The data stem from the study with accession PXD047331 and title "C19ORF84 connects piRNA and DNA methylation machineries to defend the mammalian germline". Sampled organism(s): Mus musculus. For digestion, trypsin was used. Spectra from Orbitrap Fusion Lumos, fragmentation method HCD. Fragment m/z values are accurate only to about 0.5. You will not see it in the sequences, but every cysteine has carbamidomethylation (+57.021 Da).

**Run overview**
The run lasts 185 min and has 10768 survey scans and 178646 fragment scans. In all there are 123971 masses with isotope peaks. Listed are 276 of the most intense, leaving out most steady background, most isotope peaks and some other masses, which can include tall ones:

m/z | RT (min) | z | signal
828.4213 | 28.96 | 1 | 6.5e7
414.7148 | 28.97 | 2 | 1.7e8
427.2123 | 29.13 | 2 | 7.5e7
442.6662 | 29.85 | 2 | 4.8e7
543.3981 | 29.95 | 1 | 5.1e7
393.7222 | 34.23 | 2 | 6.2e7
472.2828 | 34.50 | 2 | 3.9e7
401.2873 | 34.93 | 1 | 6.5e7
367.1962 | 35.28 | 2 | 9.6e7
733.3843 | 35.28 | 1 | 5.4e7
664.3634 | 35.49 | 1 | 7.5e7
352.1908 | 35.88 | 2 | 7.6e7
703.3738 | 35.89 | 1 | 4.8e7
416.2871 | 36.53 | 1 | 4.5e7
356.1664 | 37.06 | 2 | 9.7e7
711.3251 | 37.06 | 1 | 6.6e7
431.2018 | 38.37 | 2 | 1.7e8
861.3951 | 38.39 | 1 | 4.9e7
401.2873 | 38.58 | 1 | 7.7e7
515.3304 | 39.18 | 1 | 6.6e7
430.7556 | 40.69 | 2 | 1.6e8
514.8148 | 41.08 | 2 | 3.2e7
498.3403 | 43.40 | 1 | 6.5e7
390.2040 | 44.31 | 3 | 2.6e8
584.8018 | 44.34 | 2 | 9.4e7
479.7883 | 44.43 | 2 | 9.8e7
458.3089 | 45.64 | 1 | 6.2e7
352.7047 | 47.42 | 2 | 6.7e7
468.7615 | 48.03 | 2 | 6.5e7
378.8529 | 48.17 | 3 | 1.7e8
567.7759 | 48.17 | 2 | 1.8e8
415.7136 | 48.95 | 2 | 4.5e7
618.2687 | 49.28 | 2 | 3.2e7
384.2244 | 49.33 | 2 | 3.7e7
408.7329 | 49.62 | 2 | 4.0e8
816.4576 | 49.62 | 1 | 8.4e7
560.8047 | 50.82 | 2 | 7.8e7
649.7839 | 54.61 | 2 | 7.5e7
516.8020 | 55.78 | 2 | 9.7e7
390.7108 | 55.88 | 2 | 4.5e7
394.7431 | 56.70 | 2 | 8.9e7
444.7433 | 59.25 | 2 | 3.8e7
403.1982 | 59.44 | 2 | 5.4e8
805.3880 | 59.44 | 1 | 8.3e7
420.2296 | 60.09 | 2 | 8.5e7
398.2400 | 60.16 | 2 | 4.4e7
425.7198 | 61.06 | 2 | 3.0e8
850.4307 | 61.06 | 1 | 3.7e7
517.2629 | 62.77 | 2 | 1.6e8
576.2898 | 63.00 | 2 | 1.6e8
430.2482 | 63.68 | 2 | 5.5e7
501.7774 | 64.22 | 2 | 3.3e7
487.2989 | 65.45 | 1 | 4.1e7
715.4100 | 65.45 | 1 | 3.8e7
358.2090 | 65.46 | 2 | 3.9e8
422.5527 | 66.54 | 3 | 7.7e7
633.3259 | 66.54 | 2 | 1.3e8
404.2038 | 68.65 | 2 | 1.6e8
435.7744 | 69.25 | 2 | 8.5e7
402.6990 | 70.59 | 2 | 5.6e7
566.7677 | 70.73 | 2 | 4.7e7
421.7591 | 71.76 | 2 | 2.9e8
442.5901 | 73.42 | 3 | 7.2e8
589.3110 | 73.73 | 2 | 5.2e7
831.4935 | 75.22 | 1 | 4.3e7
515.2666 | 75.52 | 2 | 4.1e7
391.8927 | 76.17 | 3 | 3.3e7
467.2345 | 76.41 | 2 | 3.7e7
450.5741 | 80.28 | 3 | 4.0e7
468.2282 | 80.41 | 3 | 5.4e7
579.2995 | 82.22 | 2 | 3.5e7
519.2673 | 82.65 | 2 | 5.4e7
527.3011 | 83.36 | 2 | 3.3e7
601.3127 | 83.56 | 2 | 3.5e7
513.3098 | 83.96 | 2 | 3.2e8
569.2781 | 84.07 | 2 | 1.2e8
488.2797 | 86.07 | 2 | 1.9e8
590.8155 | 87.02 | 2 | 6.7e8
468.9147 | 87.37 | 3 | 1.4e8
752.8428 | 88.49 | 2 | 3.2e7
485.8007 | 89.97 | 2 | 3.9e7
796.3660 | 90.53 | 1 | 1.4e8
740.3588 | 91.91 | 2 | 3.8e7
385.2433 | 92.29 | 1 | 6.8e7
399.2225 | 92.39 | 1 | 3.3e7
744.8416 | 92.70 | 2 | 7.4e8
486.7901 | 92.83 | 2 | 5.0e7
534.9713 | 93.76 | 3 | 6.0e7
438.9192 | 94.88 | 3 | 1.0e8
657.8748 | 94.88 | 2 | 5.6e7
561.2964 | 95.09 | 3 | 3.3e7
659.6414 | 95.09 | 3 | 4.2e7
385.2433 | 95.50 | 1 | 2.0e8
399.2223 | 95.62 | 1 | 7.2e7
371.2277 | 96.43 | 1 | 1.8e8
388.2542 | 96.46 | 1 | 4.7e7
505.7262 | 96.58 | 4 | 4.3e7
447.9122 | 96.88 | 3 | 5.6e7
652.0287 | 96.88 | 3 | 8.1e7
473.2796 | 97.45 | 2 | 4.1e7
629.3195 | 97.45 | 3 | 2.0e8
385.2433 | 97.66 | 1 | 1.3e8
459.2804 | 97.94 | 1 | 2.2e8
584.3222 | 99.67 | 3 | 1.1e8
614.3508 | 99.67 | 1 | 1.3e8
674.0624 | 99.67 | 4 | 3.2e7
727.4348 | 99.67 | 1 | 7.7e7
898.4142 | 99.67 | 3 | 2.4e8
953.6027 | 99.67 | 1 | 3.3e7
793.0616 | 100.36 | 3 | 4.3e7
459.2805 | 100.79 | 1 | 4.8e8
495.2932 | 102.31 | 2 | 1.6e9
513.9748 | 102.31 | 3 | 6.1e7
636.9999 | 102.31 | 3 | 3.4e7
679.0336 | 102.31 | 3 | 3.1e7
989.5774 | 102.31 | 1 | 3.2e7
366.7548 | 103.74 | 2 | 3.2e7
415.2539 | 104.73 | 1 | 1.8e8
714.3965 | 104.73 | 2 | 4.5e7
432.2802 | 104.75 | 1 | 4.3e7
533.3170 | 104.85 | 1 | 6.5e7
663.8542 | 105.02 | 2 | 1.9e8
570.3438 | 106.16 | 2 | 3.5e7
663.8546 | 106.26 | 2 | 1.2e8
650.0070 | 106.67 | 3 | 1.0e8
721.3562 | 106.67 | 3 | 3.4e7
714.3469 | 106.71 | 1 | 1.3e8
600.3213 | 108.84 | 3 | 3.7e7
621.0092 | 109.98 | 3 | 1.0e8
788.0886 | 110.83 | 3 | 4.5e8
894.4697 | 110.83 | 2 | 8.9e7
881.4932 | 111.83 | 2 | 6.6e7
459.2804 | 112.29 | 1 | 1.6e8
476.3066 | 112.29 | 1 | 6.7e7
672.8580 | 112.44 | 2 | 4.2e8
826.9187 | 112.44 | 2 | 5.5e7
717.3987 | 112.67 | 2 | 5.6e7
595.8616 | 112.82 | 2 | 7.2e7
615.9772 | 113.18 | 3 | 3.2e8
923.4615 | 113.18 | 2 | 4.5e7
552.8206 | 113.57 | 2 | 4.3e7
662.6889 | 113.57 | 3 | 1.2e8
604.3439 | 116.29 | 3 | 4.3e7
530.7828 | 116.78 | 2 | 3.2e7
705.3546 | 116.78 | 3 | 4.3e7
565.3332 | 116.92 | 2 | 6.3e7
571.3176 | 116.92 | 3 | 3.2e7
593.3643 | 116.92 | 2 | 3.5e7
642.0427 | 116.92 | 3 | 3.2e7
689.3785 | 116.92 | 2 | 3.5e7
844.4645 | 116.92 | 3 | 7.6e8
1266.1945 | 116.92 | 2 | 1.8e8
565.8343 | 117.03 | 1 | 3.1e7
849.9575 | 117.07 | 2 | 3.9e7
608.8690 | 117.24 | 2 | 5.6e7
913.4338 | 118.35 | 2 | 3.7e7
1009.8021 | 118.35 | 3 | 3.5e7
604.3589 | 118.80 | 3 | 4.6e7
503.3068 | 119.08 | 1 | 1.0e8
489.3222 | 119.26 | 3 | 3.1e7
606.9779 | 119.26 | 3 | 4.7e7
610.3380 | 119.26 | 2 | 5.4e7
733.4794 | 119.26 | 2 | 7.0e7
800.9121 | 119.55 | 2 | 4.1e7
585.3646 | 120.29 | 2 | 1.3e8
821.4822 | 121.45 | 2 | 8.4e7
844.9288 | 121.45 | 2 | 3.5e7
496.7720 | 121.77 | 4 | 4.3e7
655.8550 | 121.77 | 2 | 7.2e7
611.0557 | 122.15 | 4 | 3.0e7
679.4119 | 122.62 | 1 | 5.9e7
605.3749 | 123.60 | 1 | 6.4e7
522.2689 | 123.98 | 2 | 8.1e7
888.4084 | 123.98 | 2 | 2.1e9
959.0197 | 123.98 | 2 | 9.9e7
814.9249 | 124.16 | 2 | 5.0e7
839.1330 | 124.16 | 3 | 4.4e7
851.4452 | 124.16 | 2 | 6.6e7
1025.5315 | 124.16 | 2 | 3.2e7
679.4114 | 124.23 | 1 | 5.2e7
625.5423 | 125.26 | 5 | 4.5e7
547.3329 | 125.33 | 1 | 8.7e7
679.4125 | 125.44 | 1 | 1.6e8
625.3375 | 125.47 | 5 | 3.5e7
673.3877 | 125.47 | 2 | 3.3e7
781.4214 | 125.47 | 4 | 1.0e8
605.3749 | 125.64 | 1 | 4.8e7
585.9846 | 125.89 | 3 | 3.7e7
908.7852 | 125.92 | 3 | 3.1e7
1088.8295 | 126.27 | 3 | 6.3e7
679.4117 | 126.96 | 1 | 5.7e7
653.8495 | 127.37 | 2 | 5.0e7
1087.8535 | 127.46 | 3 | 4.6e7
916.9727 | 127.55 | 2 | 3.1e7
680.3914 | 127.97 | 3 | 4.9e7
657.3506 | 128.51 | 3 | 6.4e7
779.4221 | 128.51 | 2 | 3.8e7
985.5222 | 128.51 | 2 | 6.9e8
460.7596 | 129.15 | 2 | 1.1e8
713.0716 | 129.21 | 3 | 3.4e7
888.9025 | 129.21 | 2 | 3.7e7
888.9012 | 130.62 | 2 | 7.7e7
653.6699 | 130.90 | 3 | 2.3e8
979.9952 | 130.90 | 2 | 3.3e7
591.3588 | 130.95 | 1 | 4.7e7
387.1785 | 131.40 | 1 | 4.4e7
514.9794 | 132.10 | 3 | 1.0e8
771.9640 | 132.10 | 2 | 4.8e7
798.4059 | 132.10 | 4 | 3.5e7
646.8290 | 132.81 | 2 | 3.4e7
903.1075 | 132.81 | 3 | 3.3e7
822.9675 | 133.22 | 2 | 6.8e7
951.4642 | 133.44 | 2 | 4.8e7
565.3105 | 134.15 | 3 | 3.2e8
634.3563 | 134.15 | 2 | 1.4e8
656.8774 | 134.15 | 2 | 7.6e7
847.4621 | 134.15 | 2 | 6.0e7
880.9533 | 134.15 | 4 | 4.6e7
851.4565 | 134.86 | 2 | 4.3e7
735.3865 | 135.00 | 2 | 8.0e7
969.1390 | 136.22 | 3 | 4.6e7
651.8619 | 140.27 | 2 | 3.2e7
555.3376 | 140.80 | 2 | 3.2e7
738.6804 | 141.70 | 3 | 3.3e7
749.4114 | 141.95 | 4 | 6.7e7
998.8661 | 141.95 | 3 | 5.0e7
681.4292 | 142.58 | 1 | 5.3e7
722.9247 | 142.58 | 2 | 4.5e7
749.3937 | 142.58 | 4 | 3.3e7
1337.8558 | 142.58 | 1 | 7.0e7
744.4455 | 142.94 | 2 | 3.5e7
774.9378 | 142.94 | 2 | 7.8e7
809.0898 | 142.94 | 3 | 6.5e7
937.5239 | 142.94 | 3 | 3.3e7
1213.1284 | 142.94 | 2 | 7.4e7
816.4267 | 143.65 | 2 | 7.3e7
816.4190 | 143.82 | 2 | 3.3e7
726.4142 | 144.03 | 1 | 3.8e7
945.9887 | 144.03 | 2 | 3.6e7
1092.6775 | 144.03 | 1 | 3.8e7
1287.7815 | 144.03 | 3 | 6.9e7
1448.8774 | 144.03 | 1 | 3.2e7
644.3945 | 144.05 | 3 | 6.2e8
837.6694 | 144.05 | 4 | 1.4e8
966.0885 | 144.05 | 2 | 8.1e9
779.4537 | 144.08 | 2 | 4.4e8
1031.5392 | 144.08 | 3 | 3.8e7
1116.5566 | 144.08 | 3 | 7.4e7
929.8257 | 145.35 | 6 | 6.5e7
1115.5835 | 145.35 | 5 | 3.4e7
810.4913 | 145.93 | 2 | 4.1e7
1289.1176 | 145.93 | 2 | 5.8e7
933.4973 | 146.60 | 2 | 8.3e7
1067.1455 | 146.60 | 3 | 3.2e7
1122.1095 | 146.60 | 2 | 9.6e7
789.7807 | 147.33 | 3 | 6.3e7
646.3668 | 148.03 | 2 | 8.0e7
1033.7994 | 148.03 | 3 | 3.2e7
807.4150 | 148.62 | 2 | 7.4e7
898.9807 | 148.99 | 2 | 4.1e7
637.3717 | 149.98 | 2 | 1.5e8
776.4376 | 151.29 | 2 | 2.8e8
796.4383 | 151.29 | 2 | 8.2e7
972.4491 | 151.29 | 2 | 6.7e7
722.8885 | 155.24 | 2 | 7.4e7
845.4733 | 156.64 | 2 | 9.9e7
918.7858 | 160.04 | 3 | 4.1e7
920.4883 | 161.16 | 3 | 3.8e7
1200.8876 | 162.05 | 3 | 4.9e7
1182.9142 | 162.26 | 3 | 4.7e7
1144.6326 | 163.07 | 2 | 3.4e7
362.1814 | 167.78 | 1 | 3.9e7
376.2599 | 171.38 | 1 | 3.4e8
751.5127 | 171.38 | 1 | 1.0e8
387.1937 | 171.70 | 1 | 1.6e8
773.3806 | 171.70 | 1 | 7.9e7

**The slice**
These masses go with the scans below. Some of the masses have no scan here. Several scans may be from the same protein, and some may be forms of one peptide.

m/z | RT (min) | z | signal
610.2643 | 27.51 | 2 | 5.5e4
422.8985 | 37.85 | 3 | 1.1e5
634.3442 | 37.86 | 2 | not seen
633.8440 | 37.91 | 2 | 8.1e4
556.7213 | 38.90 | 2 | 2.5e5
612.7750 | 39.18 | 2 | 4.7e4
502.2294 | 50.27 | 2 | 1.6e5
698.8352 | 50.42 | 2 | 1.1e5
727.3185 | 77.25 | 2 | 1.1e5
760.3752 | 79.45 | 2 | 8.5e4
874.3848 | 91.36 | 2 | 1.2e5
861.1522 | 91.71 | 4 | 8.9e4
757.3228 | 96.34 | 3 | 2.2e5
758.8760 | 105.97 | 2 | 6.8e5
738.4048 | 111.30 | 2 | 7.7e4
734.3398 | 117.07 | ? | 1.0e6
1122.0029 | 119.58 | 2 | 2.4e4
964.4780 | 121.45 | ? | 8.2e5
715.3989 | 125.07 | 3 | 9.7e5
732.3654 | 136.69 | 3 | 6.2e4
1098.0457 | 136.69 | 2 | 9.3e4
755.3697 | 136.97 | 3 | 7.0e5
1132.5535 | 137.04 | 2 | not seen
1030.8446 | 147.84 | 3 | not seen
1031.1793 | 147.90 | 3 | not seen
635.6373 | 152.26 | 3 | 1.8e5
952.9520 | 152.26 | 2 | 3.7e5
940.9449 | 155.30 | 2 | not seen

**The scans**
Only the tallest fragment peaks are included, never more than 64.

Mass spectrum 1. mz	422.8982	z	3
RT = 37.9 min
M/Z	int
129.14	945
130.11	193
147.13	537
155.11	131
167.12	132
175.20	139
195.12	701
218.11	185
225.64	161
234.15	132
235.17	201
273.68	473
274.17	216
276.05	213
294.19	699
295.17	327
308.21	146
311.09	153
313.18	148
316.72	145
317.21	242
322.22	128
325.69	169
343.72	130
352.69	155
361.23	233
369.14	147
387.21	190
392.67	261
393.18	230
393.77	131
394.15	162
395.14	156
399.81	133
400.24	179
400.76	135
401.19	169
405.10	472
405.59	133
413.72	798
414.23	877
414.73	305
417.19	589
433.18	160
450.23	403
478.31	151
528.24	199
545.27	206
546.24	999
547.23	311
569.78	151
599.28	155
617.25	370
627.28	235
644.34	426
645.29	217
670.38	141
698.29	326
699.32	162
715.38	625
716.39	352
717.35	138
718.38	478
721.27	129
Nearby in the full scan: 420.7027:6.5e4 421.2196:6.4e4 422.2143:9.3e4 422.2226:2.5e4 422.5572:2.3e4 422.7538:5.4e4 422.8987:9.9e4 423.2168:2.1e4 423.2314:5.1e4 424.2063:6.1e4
Interpreted peaks: y(1) = 147.13, y(2) = 234.15, y(6) = 546.24, y(6)++ = 273.68, y(7) = 617.25, y(8) = 718.38, y(12)++ = 569.78, b(3) = 313.18, b(4) = 450.23, b(6)++ = 325.69, b(7)++ = 361.23, y(1)-H2O = 129.14, b(4)-NH3 = 433.18, prec-H2O+++ = 417.19, y(6) isotope = 547.23
Candidate sequences: {"KSPHVTAPGSASK": "99%"}

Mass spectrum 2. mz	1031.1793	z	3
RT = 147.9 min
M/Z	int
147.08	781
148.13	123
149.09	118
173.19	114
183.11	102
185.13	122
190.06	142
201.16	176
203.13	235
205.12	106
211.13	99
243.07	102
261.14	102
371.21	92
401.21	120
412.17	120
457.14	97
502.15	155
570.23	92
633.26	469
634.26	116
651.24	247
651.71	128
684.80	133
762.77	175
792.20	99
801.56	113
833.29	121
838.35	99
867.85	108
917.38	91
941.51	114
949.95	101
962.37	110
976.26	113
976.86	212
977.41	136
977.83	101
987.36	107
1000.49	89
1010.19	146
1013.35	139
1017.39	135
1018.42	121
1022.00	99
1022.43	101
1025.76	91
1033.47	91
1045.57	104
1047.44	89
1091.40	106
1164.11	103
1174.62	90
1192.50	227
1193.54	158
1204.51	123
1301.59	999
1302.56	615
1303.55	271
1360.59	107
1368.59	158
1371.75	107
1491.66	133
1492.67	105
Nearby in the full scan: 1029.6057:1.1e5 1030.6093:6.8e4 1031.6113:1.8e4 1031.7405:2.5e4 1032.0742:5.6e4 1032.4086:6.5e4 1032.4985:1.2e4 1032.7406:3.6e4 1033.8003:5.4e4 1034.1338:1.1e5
Interpreted peaks: y(1) = 147.08, y(5) = 633.26, y(7) = 833.29, y(8) = 962.37, y(9) = 1091.40, y(10) = 1204.51, y(11) = 1301.59, y(11)++ = 651.24, y(16)++ = 949.95, b(2) = 201.16, b(4) = 401.21, b(10) = 1045.57, b(11) = 1192.50, b(18)++ = 1000.49, b(2)-H2O = 183.11, b(11)-H2O = 1174.62, b(21)-H2O++ = 1164.11, a(2) = 173.19, y(5) isotope = 634.26, b(11) isotope = 1193.54, y(11) isotope = 1302.56
Candidate sequences: {"TVISPGFTEIM(ox)PWQSVPLEESLPTCQK at M+1": "75%", "TVISP(ox)GFTEIMPWQSVPLEESLPTCQK at M+1": "15%"}

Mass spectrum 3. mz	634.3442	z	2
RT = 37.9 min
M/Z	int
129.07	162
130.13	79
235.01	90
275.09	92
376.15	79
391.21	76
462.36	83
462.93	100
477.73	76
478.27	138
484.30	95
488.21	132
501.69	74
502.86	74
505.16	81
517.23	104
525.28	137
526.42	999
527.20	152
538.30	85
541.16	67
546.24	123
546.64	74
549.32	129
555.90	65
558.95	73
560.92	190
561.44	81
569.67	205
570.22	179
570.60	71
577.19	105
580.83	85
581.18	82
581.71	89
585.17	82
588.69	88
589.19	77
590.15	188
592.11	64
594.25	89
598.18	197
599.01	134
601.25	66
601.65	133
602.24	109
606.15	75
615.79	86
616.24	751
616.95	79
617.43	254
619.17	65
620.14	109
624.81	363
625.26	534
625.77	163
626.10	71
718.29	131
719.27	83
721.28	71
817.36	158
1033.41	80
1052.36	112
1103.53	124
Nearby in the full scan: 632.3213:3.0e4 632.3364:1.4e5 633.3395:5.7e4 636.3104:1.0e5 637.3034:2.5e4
Interpreted peaks: y(6) = 546.24, y(8) = 718.29, y(9) = 817.36, y(10)++ = 477.73, y(11)++ = 526.42, y(12)++ = 569.67, b(5) = 549.32, b(7) = 721.28, y(1)-H2O = 129.07, b(12)-NH3 = 1103.53, b(11)++ or y(11)-H2O++ = 517.23, b(12)++ or y(12)-H2O++ = 560.92, prec-H2O++ = 625.26
Candidate sequences: {"KSPHVTAPGSASK at M+1": "99%"}

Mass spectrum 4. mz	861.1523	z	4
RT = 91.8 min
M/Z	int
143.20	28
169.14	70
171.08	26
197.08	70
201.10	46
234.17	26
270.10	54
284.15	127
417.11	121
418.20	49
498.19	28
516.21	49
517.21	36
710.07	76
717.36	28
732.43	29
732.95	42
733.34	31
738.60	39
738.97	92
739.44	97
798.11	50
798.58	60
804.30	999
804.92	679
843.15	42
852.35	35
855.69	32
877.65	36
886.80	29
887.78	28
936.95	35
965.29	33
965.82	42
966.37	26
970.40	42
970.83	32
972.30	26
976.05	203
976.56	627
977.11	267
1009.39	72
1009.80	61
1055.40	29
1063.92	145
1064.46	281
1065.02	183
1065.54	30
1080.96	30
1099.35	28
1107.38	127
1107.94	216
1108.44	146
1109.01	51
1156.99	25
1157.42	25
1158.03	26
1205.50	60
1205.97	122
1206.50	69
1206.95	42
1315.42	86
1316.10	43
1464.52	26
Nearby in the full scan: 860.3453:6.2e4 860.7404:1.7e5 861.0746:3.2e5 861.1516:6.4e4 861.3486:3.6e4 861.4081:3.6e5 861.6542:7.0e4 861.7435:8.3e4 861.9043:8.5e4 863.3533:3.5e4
Interpreted peaks: y(2) = 234.17, y(14) = 1464.52, y(14)++ = 732.95, y(16)++ = 804.30, y(25)++ = 1315.42, y(28)+++ = 976.56, b(4) = 417.11, b(5) = 516.21, b(3)-H2O = 270.10, b(5)-H2O = 498.19
Candidate sequences: {"DTAEVPSLPEQRPEDGNAASSGEGEVNDIKDSK": "90%"}

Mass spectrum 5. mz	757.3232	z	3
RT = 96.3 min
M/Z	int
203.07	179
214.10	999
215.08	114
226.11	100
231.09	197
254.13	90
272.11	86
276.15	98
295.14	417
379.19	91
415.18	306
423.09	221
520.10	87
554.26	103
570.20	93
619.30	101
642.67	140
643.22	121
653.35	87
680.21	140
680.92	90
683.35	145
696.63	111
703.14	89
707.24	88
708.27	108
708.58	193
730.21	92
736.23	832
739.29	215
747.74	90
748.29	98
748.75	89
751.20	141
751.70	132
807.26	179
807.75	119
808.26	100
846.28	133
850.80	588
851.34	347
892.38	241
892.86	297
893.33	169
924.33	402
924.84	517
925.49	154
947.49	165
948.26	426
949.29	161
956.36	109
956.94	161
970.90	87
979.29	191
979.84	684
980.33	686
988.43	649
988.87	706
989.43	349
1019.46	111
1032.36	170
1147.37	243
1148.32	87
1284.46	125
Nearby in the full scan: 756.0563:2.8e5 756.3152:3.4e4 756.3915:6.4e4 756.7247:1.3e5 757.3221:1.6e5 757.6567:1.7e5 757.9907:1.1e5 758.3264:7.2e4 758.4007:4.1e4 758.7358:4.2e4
Interpreted peaks: y(2) = 272.11, y(4) = 520.10, y(5) = 683.35, y(6) = 846.28, y(8) = 1032.36, y(9) = 1147.37, y(10) = 1284.46, y(10)++ = 642.67, y(11)++ = 707.24, y(13)++ = 807.26, y(14)++ = 850.80, y(15)++ = 924.84, y(16)++ = 988.87, b(2) = 295.14, b(3) = 423.09, b(4) = 570.20, y(2)-H2O = 254.13, y(9) isotope = 1148.32
Candidate sequences: {"FM(ox)QFSSLEHDGEYYM(ox)TPR": "99%"}

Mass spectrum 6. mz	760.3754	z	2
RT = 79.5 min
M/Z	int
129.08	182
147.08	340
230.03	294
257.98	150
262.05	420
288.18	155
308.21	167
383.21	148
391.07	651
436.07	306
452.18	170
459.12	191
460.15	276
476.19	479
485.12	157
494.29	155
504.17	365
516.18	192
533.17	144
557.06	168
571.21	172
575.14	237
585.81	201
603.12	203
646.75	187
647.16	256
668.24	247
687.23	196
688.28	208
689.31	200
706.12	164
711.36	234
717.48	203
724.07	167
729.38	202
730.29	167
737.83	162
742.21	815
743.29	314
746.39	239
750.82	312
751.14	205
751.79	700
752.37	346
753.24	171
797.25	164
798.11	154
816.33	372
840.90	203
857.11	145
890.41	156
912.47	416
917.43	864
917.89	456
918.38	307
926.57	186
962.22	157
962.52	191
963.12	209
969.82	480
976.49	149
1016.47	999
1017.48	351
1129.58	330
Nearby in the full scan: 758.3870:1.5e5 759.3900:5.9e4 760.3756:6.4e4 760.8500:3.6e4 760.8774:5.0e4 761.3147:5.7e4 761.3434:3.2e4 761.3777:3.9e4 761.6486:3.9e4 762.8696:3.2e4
Interpreted peaks: y(1) = 147.08, y(4) = 460.15, y(5) = 575.14, y(6) = 688.28, y(7) = 816.33, y(8) = 917.43, y(8)++ = 459.12, y(9) = 1016.47, y(10) = 1129.58, b(2) = 262.05, b(3) = 391.07, b(4) = 504.17, b(5) = 603.12, y(1)-H2O = 129.08, b(6)-NH3 = 687.23, a(4) = 476.19, prec-H2O++ = 751.79, y(9) isotope = 1017.48
Candidate sequences: {"M(ox)NEIVTQIDAQNK": "99%"}

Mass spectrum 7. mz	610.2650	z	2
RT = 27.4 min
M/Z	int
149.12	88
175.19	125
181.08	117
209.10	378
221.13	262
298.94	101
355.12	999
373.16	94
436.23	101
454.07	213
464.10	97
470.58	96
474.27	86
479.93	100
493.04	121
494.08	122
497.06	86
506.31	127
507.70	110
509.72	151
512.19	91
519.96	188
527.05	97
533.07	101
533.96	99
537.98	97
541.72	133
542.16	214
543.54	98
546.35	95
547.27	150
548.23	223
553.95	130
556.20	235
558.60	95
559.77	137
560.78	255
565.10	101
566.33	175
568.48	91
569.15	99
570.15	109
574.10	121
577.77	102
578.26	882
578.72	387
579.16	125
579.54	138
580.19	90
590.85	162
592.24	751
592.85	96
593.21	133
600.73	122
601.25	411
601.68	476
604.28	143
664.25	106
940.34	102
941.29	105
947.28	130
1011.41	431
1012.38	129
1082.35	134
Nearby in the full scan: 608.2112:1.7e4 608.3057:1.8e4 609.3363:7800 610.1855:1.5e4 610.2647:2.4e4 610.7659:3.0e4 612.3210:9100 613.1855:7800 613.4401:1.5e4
Interpreted peaks: y(1) = 175.19, y(4) = 556.20, y(7) = 940.34, y(8) = 1011.41, y(8)++ = 506.31, y(9) = 1082.35, y(9)++ = 541.72, b(2) = 209.10, b(5) = 527.05, b(6) = 664.25, a(2) = 181.08, prec-H2O++ = 601.68, y(8) isotope = 1012.38
Candidate sequences: {"HAASCHPM(ox)HR": "99%"}

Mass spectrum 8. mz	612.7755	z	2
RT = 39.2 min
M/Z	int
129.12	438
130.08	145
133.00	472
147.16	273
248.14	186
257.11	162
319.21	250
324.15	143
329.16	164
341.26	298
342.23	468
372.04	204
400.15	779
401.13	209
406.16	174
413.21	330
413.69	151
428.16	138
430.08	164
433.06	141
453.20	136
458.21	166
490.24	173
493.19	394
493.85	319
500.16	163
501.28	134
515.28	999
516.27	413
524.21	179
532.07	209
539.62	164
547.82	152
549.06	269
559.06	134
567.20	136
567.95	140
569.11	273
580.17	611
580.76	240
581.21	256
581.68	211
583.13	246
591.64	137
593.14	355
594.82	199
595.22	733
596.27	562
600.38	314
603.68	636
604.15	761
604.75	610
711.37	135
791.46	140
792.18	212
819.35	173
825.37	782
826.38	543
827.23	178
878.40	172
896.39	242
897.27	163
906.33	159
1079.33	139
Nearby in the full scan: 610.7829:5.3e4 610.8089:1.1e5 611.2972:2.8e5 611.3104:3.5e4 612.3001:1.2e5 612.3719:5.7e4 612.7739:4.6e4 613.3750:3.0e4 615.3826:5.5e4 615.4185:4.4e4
Interpreted peaks: y(1) = 147.16, y(2) = 248.14, y(3) = 319.21, y(4) = 406.16, y(6) = 600.38, y(8) = 825.37, y(8)++ = 413.21, y(9)++ = 493.19, b(3) = 400.15, b(7) = 819.35, b(8) = 906.33, y(1)-H2O = 129.12, y(7)-NH3 = 711.37, a(8) = 878.40, prec-H2O++ = 604.15, b(3) isotope = 401.13
Candidate sequences: {"(pyro)-QQCPQGHSATK": "99%"}

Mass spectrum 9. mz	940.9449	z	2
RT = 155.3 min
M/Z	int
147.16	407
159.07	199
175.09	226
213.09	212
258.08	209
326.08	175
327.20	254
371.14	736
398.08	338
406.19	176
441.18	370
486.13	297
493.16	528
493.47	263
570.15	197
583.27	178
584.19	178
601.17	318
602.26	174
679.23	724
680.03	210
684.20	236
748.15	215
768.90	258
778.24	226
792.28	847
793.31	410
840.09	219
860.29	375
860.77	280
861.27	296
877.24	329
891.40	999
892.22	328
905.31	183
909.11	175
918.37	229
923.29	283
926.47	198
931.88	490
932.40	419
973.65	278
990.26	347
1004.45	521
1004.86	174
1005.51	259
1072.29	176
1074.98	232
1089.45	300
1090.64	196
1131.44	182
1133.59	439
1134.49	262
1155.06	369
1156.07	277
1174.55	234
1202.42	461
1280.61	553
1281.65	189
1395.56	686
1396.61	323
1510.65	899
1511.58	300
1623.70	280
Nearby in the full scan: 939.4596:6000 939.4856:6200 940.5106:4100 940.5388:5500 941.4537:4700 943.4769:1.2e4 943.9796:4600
Interpreted peaks: y(1) = 175.09, y(4) = 406.19, y(5) = 493.16, y(6) = 679.23, y(7) = 792.28, y(8) = 891.40, y(9) = 1004.45, y(10) = 1133.59, y(11) = 1280.61, y(12) = 1395.56, y(13) = 1510.65, y(14) = 1623.70, y(15)++ = 860.77, b(2) = 258.08, b(3) = 371.14, b(4) = 486.13, b(5) = 601.17, b(6) = 748.15, b(7) = 877.24, b(8) = 990.26, b(9) = 1089.45, b(10) = 1202.42, b(5)-H2O = 583.27, a(10) = 1174.55, prec-H2O++ = 931.88, imm. W = 159.07, y(7) isotope = 793.31, y(8) isotope = 892.22, b(9) isotope = 1090.64, y(10) isotope = 1134.49, y(11) isotope = 1281.65, y(12) isotope = 1396.61, y(13) isotope = 1511.58
Candidate sequences: {"CPLDDFELVLWSSGSR": "99%"}

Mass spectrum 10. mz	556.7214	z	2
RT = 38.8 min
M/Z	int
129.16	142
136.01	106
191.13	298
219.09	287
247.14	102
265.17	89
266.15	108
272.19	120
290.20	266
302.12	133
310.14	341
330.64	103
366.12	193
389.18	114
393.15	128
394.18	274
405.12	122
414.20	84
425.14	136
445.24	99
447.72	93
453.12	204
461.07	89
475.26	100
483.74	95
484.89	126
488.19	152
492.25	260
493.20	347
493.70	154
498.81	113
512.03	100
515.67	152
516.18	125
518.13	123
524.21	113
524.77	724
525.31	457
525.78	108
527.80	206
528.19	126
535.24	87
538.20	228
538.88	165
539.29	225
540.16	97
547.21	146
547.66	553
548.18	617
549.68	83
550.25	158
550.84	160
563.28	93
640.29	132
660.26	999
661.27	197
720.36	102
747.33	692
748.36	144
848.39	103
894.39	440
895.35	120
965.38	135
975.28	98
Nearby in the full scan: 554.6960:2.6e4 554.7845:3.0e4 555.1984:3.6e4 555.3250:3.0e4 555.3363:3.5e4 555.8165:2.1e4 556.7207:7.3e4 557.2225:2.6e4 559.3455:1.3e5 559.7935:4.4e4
Interpreted peaks: y(2) = 290.20, y(3) = 405.12, y(4) = 492.25, y(5) = 563.28, y(6) = 660.26, y(6)++ = 330.64, y(7) = 747.33, y(8) = 894.39, y(8)++ = 447.72, y(9) = 965.38, b(2) = 219.09, b(3) = 366.12, b(4) = 453.12, b(5) = 550.25, y(2)-H2O = 272.19, a(2) = 191.13, a(4) = 425.14, prec-H2O++ = 548.18, y(6) isotope = 661.27, y(7) isotope = 748.36, y(8) isotope = 895.35
Candidate sequences: {"M(ox)AM(ox)SPASDDR": "99%"}

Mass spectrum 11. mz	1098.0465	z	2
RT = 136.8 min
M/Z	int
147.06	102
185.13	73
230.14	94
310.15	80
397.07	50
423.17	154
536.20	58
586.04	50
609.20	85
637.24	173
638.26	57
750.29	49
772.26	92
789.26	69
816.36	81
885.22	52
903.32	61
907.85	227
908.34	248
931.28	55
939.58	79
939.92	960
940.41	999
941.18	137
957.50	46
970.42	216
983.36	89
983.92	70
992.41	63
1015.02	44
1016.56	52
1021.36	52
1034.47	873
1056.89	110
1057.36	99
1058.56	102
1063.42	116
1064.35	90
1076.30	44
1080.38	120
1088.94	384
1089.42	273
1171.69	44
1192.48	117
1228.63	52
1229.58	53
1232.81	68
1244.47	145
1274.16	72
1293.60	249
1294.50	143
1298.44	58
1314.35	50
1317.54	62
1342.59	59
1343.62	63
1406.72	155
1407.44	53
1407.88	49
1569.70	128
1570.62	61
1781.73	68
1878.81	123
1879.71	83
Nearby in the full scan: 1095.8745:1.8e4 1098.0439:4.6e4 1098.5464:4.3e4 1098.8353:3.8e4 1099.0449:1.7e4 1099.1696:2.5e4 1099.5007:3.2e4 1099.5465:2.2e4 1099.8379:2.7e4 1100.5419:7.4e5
Interpreted peaks: y(1) = 147.06, y(3) = 423.17, y(4) = 536.20, y(5) = 637.24, y(6) = 750.29, y(8) = 992.41, y(9) = 1063.42, y(10) = 1192.48, y(11) = 1293.60, y(12) = 1406.72, y(13) = 1569.70, y(15) = 1781.73, y(16) = 1878.81, y(16)++ = 940.41, y(17)++ = 983.36, y(18)++ = 1034.47, b(2) = 230.14, b(7) = 789.26, b(4)-NH3 = 397.07, b(6)-NH3 = 609.20, b(7)-NH3 = 772.26, b(8)-NH3 = 885.22, prec-H2O++ = 1088.94, y(5) isotope = 638.26, y(9) isotope = 1064.35, y(11) isotope = 1294.50, y(13) isotope = 1570.62, y(16) isotope = 1879.71
Candidate sequences: {"QTSPPDYLTEAELITLM(ox)EK": "99%"}

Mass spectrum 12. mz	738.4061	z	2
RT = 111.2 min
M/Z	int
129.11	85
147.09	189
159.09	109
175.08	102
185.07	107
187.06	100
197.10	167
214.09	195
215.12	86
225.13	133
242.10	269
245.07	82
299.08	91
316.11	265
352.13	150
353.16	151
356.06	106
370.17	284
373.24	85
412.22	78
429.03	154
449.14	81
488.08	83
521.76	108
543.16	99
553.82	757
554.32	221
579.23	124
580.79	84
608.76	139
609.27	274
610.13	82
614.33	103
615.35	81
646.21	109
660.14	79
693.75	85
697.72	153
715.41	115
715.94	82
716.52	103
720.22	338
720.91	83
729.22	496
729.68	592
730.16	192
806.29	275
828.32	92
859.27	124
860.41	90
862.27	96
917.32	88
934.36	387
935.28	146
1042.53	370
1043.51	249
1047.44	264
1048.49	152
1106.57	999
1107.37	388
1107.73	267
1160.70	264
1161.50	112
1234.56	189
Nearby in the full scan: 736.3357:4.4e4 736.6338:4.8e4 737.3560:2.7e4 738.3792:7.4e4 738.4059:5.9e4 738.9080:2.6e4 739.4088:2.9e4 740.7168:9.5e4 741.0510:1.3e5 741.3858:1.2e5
Interpreted peaks: y(1) = 175.08, y(3) = 373.24, y(6) = 715.41, y(9) = 1106.57, y(9)++ = 553.82, y(10) = 1234.56, b(2) = 242.10, b(3) = 370.17, b(2)-NH3 = 225.13, b(3)-H2O = 352.13, b(3)-NH3 = 353.16, b(4)-H2O = 449.14, a(2) = 214.09, y(5) or b(5) = 614.33, b(7) or y(7) = 862.27, prec-H2O++ = 729.68
Candidate sequences: {"QLQPM(ox)FTLQVVR": "99%"}

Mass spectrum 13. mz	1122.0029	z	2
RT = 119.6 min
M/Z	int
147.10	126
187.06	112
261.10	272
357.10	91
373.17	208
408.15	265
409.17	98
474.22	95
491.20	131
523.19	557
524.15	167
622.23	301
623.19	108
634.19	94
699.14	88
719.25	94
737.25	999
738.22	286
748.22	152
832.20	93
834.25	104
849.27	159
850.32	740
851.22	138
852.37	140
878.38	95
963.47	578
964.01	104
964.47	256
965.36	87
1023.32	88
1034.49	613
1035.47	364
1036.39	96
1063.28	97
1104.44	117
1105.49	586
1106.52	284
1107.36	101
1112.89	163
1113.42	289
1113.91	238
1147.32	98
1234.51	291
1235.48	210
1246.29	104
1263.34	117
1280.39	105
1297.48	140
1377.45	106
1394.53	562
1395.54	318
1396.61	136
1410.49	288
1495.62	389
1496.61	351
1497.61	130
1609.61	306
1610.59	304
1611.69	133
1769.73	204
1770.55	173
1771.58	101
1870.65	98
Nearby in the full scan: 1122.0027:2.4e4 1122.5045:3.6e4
Interpreted peaks: y(1) = 147.10, y(2) = 261.10, y(3) = 408.15, y(4) = 523.19, y(5) = 622.23, y(6) = 737.25, y(7) = 850.32, y(8) = 963.47, y(9) = 1034.49, y(10) = 1105.49, y(11) = 1234.51, y(12) = 1394.53, y(13) = 1495.62, y(14) = 1609.61, y(15) = 1769.73, y(16) = 1870.65, b(2) = 187.06, b(4) = 373.17, b(5) = 474.22, b(6) = 634.19, b(7) = 748.22, b(8) = 849.27, b(12) = 1280.39, y(6)-H2O = 719.25, y(12)-NH3 = 1377.45, b(8)-NH3 = 832.20, b(12)-NH3 = 1263.34, prec-H2O++ = 1112.89, prec-NH3++ = 1113.91, y(3) isotope = 409.17, y(4) isotope = 524.15, y(5) isotope = 623.19, y(6) isotope = 738.22, y(7) isotope = 851.22, y(9) isotope = 1035.47, y(10) isotope = 1106.52, y(11) isotope = 1235.48, y(12) isotope = 1395.54, y(13) isotope = 1496.61, y(14) isotope = 1610.59, y(15) isotope = 1770.55
Candidate sequences: {"VSADTCNTCEAALLDVDFNK": "99%"}

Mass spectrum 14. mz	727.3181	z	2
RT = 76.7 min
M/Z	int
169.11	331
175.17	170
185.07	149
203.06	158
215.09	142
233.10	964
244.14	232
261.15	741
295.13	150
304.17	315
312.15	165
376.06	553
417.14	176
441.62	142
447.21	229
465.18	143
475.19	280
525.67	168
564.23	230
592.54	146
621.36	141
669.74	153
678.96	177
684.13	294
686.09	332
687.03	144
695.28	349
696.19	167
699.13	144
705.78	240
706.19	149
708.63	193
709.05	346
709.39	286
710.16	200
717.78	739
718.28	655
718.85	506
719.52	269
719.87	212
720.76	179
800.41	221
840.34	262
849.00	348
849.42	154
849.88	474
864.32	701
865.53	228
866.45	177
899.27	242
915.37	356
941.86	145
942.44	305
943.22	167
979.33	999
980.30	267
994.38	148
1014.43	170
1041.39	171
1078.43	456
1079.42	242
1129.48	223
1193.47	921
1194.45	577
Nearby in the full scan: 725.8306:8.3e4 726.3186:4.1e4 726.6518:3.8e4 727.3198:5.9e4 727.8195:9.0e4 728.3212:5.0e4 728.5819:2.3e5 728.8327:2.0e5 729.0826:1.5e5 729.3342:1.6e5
Interpreted peaks: y(1) = 175.17, y(2) = 304.17, y(3) = 417.14, y(4) = 564.23, y(7) = 864.32, y(8) = 979.33, y(9) = 1078.43, y(10) = 1193.47, b(2) = 261.15, b(3) = 376.06, b(4) = 475.19, a(2) = 233.10, a(4) = 447.21, prec-H2O++ = 718.28, y(8) isotope = 980.30, y(9) isotope = 1079.42, y(10) isotope = 1194.45
Candidate sequences: {"M(ox)LDVDGNEM(ox)IER": "99%"}

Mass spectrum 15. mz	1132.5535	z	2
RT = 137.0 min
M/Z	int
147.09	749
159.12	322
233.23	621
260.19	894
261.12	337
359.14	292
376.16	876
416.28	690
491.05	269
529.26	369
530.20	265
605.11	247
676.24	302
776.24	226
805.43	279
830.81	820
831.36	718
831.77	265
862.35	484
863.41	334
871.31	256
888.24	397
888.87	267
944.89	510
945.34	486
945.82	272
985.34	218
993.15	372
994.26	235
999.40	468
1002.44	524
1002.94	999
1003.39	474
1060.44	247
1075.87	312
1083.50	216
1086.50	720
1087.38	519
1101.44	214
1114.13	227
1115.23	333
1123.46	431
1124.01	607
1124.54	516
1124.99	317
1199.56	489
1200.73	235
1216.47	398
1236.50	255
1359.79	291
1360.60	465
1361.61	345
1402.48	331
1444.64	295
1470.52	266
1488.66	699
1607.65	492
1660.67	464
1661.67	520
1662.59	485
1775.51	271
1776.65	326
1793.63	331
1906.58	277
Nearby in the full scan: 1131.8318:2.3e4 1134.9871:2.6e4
Interpreted peaks: y(1) = 147.09, y(2) = 260.19, y(3) = 359.14, y(4) = 416.28, y(5) = 529.26, y(6) = 676.24, y(7) = 805.43, y(8) = 862.35, y(9) = 999.40, y(10) = 1086.50, y(11) = 1199.56, y(12) = 1359.79, y(13) = 1488.66, y(15) = 1660.67, y(15)++ = 830.81, y(16) = 1775.51, y(16)++ = 888.24, y(17)++ = 944.89, y(18)++ = 1002.44, y(19)++ = 1075.87, b(3) = 376.16, b(7) = 776.24, b(12) = 1402.48, y(13)-H2O = 1470.52, a(2) = 233.23, prec-H2O++ = 1123.46, y(8) isotope = 863.41, y(10) isotope = 1087.38, y(11) isotope = 1200.73, y(15) isotope = 1661.67, y(16) isotope = 1776.65
Candidate sequences: {"IFDLDGDECLSHGEFLGVLK": "99%"}

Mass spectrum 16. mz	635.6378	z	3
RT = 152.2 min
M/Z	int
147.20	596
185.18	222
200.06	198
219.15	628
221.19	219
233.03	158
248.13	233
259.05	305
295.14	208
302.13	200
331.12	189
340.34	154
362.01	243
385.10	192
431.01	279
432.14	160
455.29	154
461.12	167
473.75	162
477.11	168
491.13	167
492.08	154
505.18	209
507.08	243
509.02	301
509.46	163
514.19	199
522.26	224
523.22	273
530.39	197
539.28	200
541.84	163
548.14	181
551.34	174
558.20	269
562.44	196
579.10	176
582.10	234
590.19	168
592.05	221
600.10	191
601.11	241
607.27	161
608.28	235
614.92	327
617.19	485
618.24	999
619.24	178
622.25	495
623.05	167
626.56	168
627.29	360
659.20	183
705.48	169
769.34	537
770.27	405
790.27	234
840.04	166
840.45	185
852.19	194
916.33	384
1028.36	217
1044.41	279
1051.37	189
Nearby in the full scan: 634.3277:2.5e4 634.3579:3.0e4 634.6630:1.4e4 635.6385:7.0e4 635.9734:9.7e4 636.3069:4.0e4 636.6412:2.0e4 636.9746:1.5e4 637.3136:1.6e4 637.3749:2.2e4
Interpreted peaks: y(1) = 147.20, y(2) = 248.13, y(4) = 509.02, y(5) = 622.25, y(6) = 769.34, y(6)++ = 385.10, y(7) = 916.33, y(8) = 1044.41, y(8)++ = 523.22, y(9)++ = 558.20, y(10)++ = 614.92, b(3) = 362.01, b(4) = 548.14, b(6) = 790.27, y(4)-H2O = 491.13, b(5)-H2O = 659.20, a(2) = 219.15
Candidate sequences: {"VFDWEIAQM(ox)FLNM(ox)TK": "99%"}

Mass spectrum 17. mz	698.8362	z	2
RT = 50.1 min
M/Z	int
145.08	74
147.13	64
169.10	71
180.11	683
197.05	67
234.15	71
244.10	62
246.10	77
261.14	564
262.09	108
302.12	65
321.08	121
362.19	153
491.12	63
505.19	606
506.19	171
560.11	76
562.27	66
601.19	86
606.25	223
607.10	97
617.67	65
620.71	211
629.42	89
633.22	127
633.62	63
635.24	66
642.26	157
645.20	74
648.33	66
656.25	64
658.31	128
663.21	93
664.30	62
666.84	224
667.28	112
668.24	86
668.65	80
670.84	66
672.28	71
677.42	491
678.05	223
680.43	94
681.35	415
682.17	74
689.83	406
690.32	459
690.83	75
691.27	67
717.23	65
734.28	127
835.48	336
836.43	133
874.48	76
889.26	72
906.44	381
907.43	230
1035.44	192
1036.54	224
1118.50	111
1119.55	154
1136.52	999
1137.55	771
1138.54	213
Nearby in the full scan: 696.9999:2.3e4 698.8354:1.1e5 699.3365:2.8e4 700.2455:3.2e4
Interpreted peaks: y(1) = 147.13, y(2) = 234.15, y(3) = 321.08, y(5) = 505.19, y(6) = 606.25, y(7) = 734.28, y(8) = 835.48, y(9) = 906.44, y(10) = 1035.44, y(11) = 1136.52, y(12)++ = 642.26, b(2) = 261.14, b(3) = 362.19, b(4) = 491.12, b(5) = 562.27, b(6) = 663.21, y(7)-NH3 = 717.23, y(11)-H2O = 1118.50, y(11)-NH3 = 1119.55, y(12)-H2O++ = 633.22, b(2)-NH3 = 244.10, b(6)-H2O = 645.20, b(8)-H2O = 874.48, a(6) = 635.24, prec-H2O++ = 689.83, y(5) isotope = 506.19, y(6) isotope = 607.10, y(8) isotope = 836.43, y(9) isotope = 907.43, y(11) isotope = 1137.55
Candidate sequences: {"LM(ox)TEATQTPSSSK": "99%"}

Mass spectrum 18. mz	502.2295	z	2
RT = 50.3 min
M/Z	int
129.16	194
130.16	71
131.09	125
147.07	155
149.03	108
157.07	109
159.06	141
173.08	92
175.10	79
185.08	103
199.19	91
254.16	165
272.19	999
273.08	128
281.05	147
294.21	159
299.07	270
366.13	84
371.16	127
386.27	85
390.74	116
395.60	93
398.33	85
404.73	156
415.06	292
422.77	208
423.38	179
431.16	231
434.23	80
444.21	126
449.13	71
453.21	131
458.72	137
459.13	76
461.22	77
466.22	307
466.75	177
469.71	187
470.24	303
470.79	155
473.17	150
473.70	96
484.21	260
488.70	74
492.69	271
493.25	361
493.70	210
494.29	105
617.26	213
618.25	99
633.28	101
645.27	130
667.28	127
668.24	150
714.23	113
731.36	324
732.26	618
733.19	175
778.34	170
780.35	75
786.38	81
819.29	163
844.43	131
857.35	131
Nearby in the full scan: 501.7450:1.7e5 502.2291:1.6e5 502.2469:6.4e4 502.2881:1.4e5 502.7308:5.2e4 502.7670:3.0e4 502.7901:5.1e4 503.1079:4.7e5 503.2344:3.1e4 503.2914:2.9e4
Interpreted peaks: y(1) = 175.10, y(2) = 272.19, y(5) = 633.28, y(7) = 819.29, y(8)++ = 458.72, b(2) = 185.08, b(4) = 371.16, b(5) = 470.24, b(6) = 617.26, b(7) = 732.26, y(2)-H2O = 254.16, b(7)-H2O = 714.23, a(2) or y(1)-H2O = 157.07, prec-H2O++ = 493.25, b(6) isotope = 618.25, b(7) isotope = 733.19
Candidate sequences: {"SPGEVM(ox)DPR": "99%"}

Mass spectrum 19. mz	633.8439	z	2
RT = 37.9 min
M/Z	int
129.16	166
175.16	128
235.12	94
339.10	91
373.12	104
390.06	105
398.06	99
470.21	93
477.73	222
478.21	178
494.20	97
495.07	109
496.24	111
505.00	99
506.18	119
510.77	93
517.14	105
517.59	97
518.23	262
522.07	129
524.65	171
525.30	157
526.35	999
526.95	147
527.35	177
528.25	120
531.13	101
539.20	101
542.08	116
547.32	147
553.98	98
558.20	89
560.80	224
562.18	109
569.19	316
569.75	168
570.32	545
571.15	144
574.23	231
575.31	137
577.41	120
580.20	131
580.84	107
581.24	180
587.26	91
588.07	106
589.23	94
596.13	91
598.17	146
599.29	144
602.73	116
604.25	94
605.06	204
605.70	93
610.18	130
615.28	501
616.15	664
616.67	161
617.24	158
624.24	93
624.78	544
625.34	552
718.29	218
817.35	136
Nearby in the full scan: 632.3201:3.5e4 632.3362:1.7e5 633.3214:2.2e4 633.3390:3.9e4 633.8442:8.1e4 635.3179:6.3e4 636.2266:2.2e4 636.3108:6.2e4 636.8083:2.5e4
Interpreted peaks: y(8) = 718.29, y(9) = 817.35, y(11)++ = 526.35, y(1)-H2O = 129.16, prec-H2O++ = 624.78
Candidate sequences: {"KSPHVTAPGSASK": "99%"}

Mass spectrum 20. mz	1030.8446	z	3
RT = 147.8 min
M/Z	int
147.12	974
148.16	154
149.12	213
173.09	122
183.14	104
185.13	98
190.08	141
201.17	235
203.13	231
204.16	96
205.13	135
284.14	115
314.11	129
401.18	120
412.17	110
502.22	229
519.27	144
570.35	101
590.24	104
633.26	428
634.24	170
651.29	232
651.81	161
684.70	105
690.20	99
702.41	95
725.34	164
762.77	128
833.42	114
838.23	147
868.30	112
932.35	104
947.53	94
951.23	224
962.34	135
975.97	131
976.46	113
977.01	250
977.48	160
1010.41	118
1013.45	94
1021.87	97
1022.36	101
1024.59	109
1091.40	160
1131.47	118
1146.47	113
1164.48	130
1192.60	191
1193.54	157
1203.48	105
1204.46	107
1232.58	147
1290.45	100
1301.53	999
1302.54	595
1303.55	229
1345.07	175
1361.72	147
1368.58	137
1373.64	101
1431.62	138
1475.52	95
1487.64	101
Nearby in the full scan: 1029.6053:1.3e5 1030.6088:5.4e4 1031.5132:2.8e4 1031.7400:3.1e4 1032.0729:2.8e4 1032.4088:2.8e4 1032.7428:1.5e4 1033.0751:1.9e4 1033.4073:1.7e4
Interpreted peaks: y(1) = 147.12, y(5) = 633.26, y(7) = 833.42, y(8) = 962.34, y(9) = 1091.40, y(10) = 1204.46, y(11) = 1301.53, y(11)++ = 651.29, y(13) = 1487.64, b(2) = 201.17, b(3) = 314.11, b(4) = 401.18, b(7) = 702.41, b(9) = 932.35, b(11) = 1192.60, b(2)-H2O = 183.14, a(2) = 173.09, y(5) isotope = 634.24, b(11) isotope = 1193.54, y(11) isotope = 1302.54
Candidate sequences: {"TVISPGFTEIM(ox)PWQSVPLEESLPTCQK": "99%"}

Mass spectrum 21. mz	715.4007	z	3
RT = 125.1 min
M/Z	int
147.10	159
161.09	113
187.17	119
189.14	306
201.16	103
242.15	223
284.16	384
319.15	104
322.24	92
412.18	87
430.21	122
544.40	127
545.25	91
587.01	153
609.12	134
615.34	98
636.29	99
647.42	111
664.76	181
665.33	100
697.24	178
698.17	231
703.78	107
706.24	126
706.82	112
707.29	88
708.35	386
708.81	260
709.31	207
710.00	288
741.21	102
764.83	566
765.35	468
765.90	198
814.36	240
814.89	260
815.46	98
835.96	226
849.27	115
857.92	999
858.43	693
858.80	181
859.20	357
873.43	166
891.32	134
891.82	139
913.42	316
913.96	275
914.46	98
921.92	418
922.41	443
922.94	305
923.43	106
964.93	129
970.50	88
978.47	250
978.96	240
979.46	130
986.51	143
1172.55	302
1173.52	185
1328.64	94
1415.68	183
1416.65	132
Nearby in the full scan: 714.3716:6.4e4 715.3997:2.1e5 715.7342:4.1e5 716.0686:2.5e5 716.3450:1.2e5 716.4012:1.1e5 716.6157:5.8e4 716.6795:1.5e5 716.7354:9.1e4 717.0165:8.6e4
Interpreted peaks: y(1) = 147.10, y(5) = 544.40, y(9) = 986.51, y(11) = 1172.55, y(11)++ = 587.01, y(13) = 1328.64, y(13)++ = 664.76, y(14) = 1415.68, y(14)++ = 708.35, y(15)++ = 764.83, y(16)++ = 814.89, y(17)++ = 857.92, y(18)++ = 922.41, y(18)+++ = 615.34, y(19)++ = 978.47, b(2) = 189.14, b(4) = 430.21, b(3)-H2O = 284.16, b(4)-H2O = 412.18, a(2) = 161.09, y(12)++ or b(13)++ = 636.29, y(8) or b(9) = 873.43, y(11) isotope = 1173.52, y(14) isotope = 1416.65
Candidate sequences: {"STLQSVISGVGELDVDKGLVK": "99%"}

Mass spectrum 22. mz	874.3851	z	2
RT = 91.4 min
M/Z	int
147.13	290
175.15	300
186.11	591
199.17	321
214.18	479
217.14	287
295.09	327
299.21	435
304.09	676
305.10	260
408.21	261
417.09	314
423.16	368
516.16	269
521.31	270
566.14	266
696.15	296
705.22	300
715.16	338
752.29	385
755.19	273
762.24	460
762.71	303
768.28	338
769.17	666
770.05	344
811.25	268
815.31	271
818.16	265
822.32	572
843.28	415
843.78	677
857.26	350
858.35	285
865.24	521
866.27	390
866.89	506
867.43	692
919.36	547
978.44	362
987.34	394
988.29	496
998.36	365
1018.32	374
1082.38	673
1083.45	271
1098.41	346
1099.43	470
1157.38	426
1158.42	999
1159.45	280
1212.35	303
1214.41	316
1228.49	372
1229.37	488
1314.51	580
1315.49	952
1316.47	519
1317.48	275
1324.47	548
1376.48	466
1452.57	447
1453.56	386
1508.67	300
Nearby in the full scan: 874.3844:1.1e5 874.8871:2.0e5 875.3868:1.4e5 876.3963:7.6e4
Interpreted peaks: y(1) = 175.15, y(3) = 423.16, y(6) = 768.28, y(10) = 1212.35, b(7) = 752.29, b(8) = 867.43, b(2)-H2O = 217.14, b(3)-H2O = 304.09, prec-H2O++ = 865.24
Candidate sequences: {"FSSITDTDICNAM(ox)TR": "90%"}

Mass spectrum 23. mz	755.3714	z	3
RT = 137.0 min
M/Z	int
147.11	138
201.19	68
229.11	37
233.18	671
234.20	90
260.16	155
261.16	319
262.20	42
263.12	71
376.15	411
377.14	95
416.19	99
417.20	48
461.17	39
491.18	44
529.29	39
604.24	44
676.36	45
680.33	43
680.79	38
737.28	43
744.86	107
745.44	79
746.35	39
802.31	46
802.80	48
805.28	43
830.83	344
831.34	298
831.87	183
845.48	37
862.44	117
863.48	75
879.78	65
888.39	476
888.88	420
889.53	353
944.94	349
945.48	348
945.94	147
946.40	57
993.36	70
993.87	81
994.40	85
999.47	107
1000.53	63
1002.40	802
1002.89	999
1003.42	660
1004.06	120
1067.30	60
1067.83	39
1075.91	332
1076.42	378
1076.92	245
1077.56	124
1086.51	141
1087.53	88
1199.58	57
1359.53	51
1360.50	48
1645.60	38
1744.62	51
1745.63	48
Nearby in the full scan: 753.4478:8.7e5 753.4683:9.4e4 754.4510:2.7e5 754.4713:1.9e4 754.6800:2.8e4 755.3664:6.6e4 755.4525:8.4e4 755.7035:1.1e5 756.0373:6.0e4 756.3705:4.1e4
The same neutral mass as scan 15, at another charge and at about the same time. Shared peaks include scan 15's y(9), y(10), y(11), y(12), y(15)++, y(16)++, y(17)++ and y(18)++.
Interpreted peaks: y(1) = 147.11, y(2) = 260.16, y(4) = 416.19, y(5) = 529.29, y(6) = 676.36, y(8) = 862.44, y(9) = 999.47, y(10) = 1086.51, y(11) = 1199.58, y(12) = 1359.53, y(12)++ = 680.33, y(13)++ = 744.86, y(14)++ = 802.31, y(15)++ = 830.83, y(16)++ = 888.39, y(17)++ = 944.94, y(18)++ = 1002.40, y(19)++ = 1076.42, b(2) = 261.16, b(3) = 376.15, b(5) = 604.24, y(8)-NH3 = 845.48, a(2) = 233.18, a(4) = 461.17, b(3) isotope = 377.14, y(8) isotope = 863.48, y(9) isotope = 1000.53, y(10) isotope = 1087.53, y(12) isotope = 1360.50
Candidate sequences: {"IFDLDGDECLSHGEFLGVLK": "99%"}

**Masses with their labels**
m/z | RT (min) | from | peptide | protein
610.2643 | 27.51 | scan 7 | HAASCHPM(ox)HR | Top3b
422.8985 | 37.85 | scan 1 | KSPHVTAPGSASK | Nusap1
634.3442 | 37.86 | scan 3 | KSPHVTAPGSASK at M+1 | Nusap1
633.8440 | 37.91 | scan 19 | KSPHVTAPGSASK | Nusap1
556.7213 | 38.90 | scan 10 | M(ox)AM(ox)SPASDDR | Gpc1
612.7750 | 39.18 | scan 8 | (pyro)-QQCPQGHSATK | Nusap1
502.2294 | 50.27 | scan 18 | SPGEVM(ox)DPR | Vangl1
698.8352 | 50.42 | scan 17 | LM(ox)TEATQTPSSSK | Nusap1
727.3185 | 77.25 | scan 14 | M(ox)LDVDGNEM(ox)IER | Micu2
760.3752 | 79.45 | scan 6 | M(ox)NEIVTQIDAQNK | Ap3s1
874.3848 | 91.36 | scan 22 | FSSITDTDICNAM(ox)TR | Top3b
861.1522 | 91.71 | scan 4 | DTAEVPSLPEQRPEDGNAASSGEGEVNDIKDSK | Nusap1
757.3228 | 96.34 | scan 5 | FM(ox)QFSSLEHDGEYYM(ox)TPR | Micu2
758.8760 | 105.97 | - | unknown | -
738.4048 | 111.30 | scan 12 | QLQPM(ox)FTLQVVR | Vangl1
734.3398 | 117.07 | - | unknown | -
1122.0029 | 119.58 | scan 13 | VSADTCNTCEAALLDVDFNK | Top3b
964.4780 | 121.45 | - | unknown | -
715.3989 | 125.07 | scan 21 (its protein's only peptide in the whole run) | STLQSVISGVGELDVDKGLVK | Cep41 (rests on one peptide)
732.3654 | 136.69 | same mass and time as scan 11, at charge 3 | QTSPPDYLTEAELITLM(ox)EK | Top3b
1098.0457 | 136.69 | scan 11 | QTSPPDYLTEAELITLM(ox)EK | Top3b
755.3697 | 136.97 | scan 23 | IFDLDGDECLSHGEFLGVLK | Micu2
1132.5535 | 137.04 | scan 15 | IFDLDGDECLSHGEFLGVLK | Micu2
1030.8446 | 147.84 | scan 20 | TVISPGFTEIM(ox)PWQSVPLEESLPTCQK | Top3b
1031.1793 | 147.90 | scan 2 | TVISPGFTEIM(ox)PWQSVPLEESLPTCQK at M+1 (site uncertain) | Top3b
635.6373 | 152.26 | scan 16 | VFDWEIAQM(ox)FLNM(ox)TK | Top3b
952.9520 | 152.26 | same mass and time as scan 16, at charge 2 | VFDWEIAQM(ox)FLNM(ox)TK | Top3b
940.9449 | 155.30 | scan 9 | CPLDDFELVLWSSGSR | Top3b

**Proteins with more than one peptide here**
- Scans 1, 3, 4, 8, 17 and 19: 4 peptides of Nucleolar and spindle-associated protein 1 (Nusap1, Q9ERH4). These scans cover residues 133-165, 254-264, 289-301 and 327-339 of its 427 residues.
- Scans 2, 7, 9, 11, 13, 16, 20 and 22: 7 peptides of DNA topoisomerase 3-beta-1 (Top3b, Q9Z321). These scans cover residues 152-166, 264-278, 446-472, 487-505, 666-681, 766-785 and 815-824 of its 862 residues.
- Scans 5, 14, 15 and 23: 3 peptides of Calcium uptake protein 2, mitochondrial (Micu2, Q8CD10). These scans cover residues 87-104, 180-191 and 370-389 of its 432 residues.
- Scans 12 and 18: 2 peptides of Vang-like protein 1 (Vangl1, Q80Z96). These scans cover residues 247-258 and 385-393 of its 526 residues.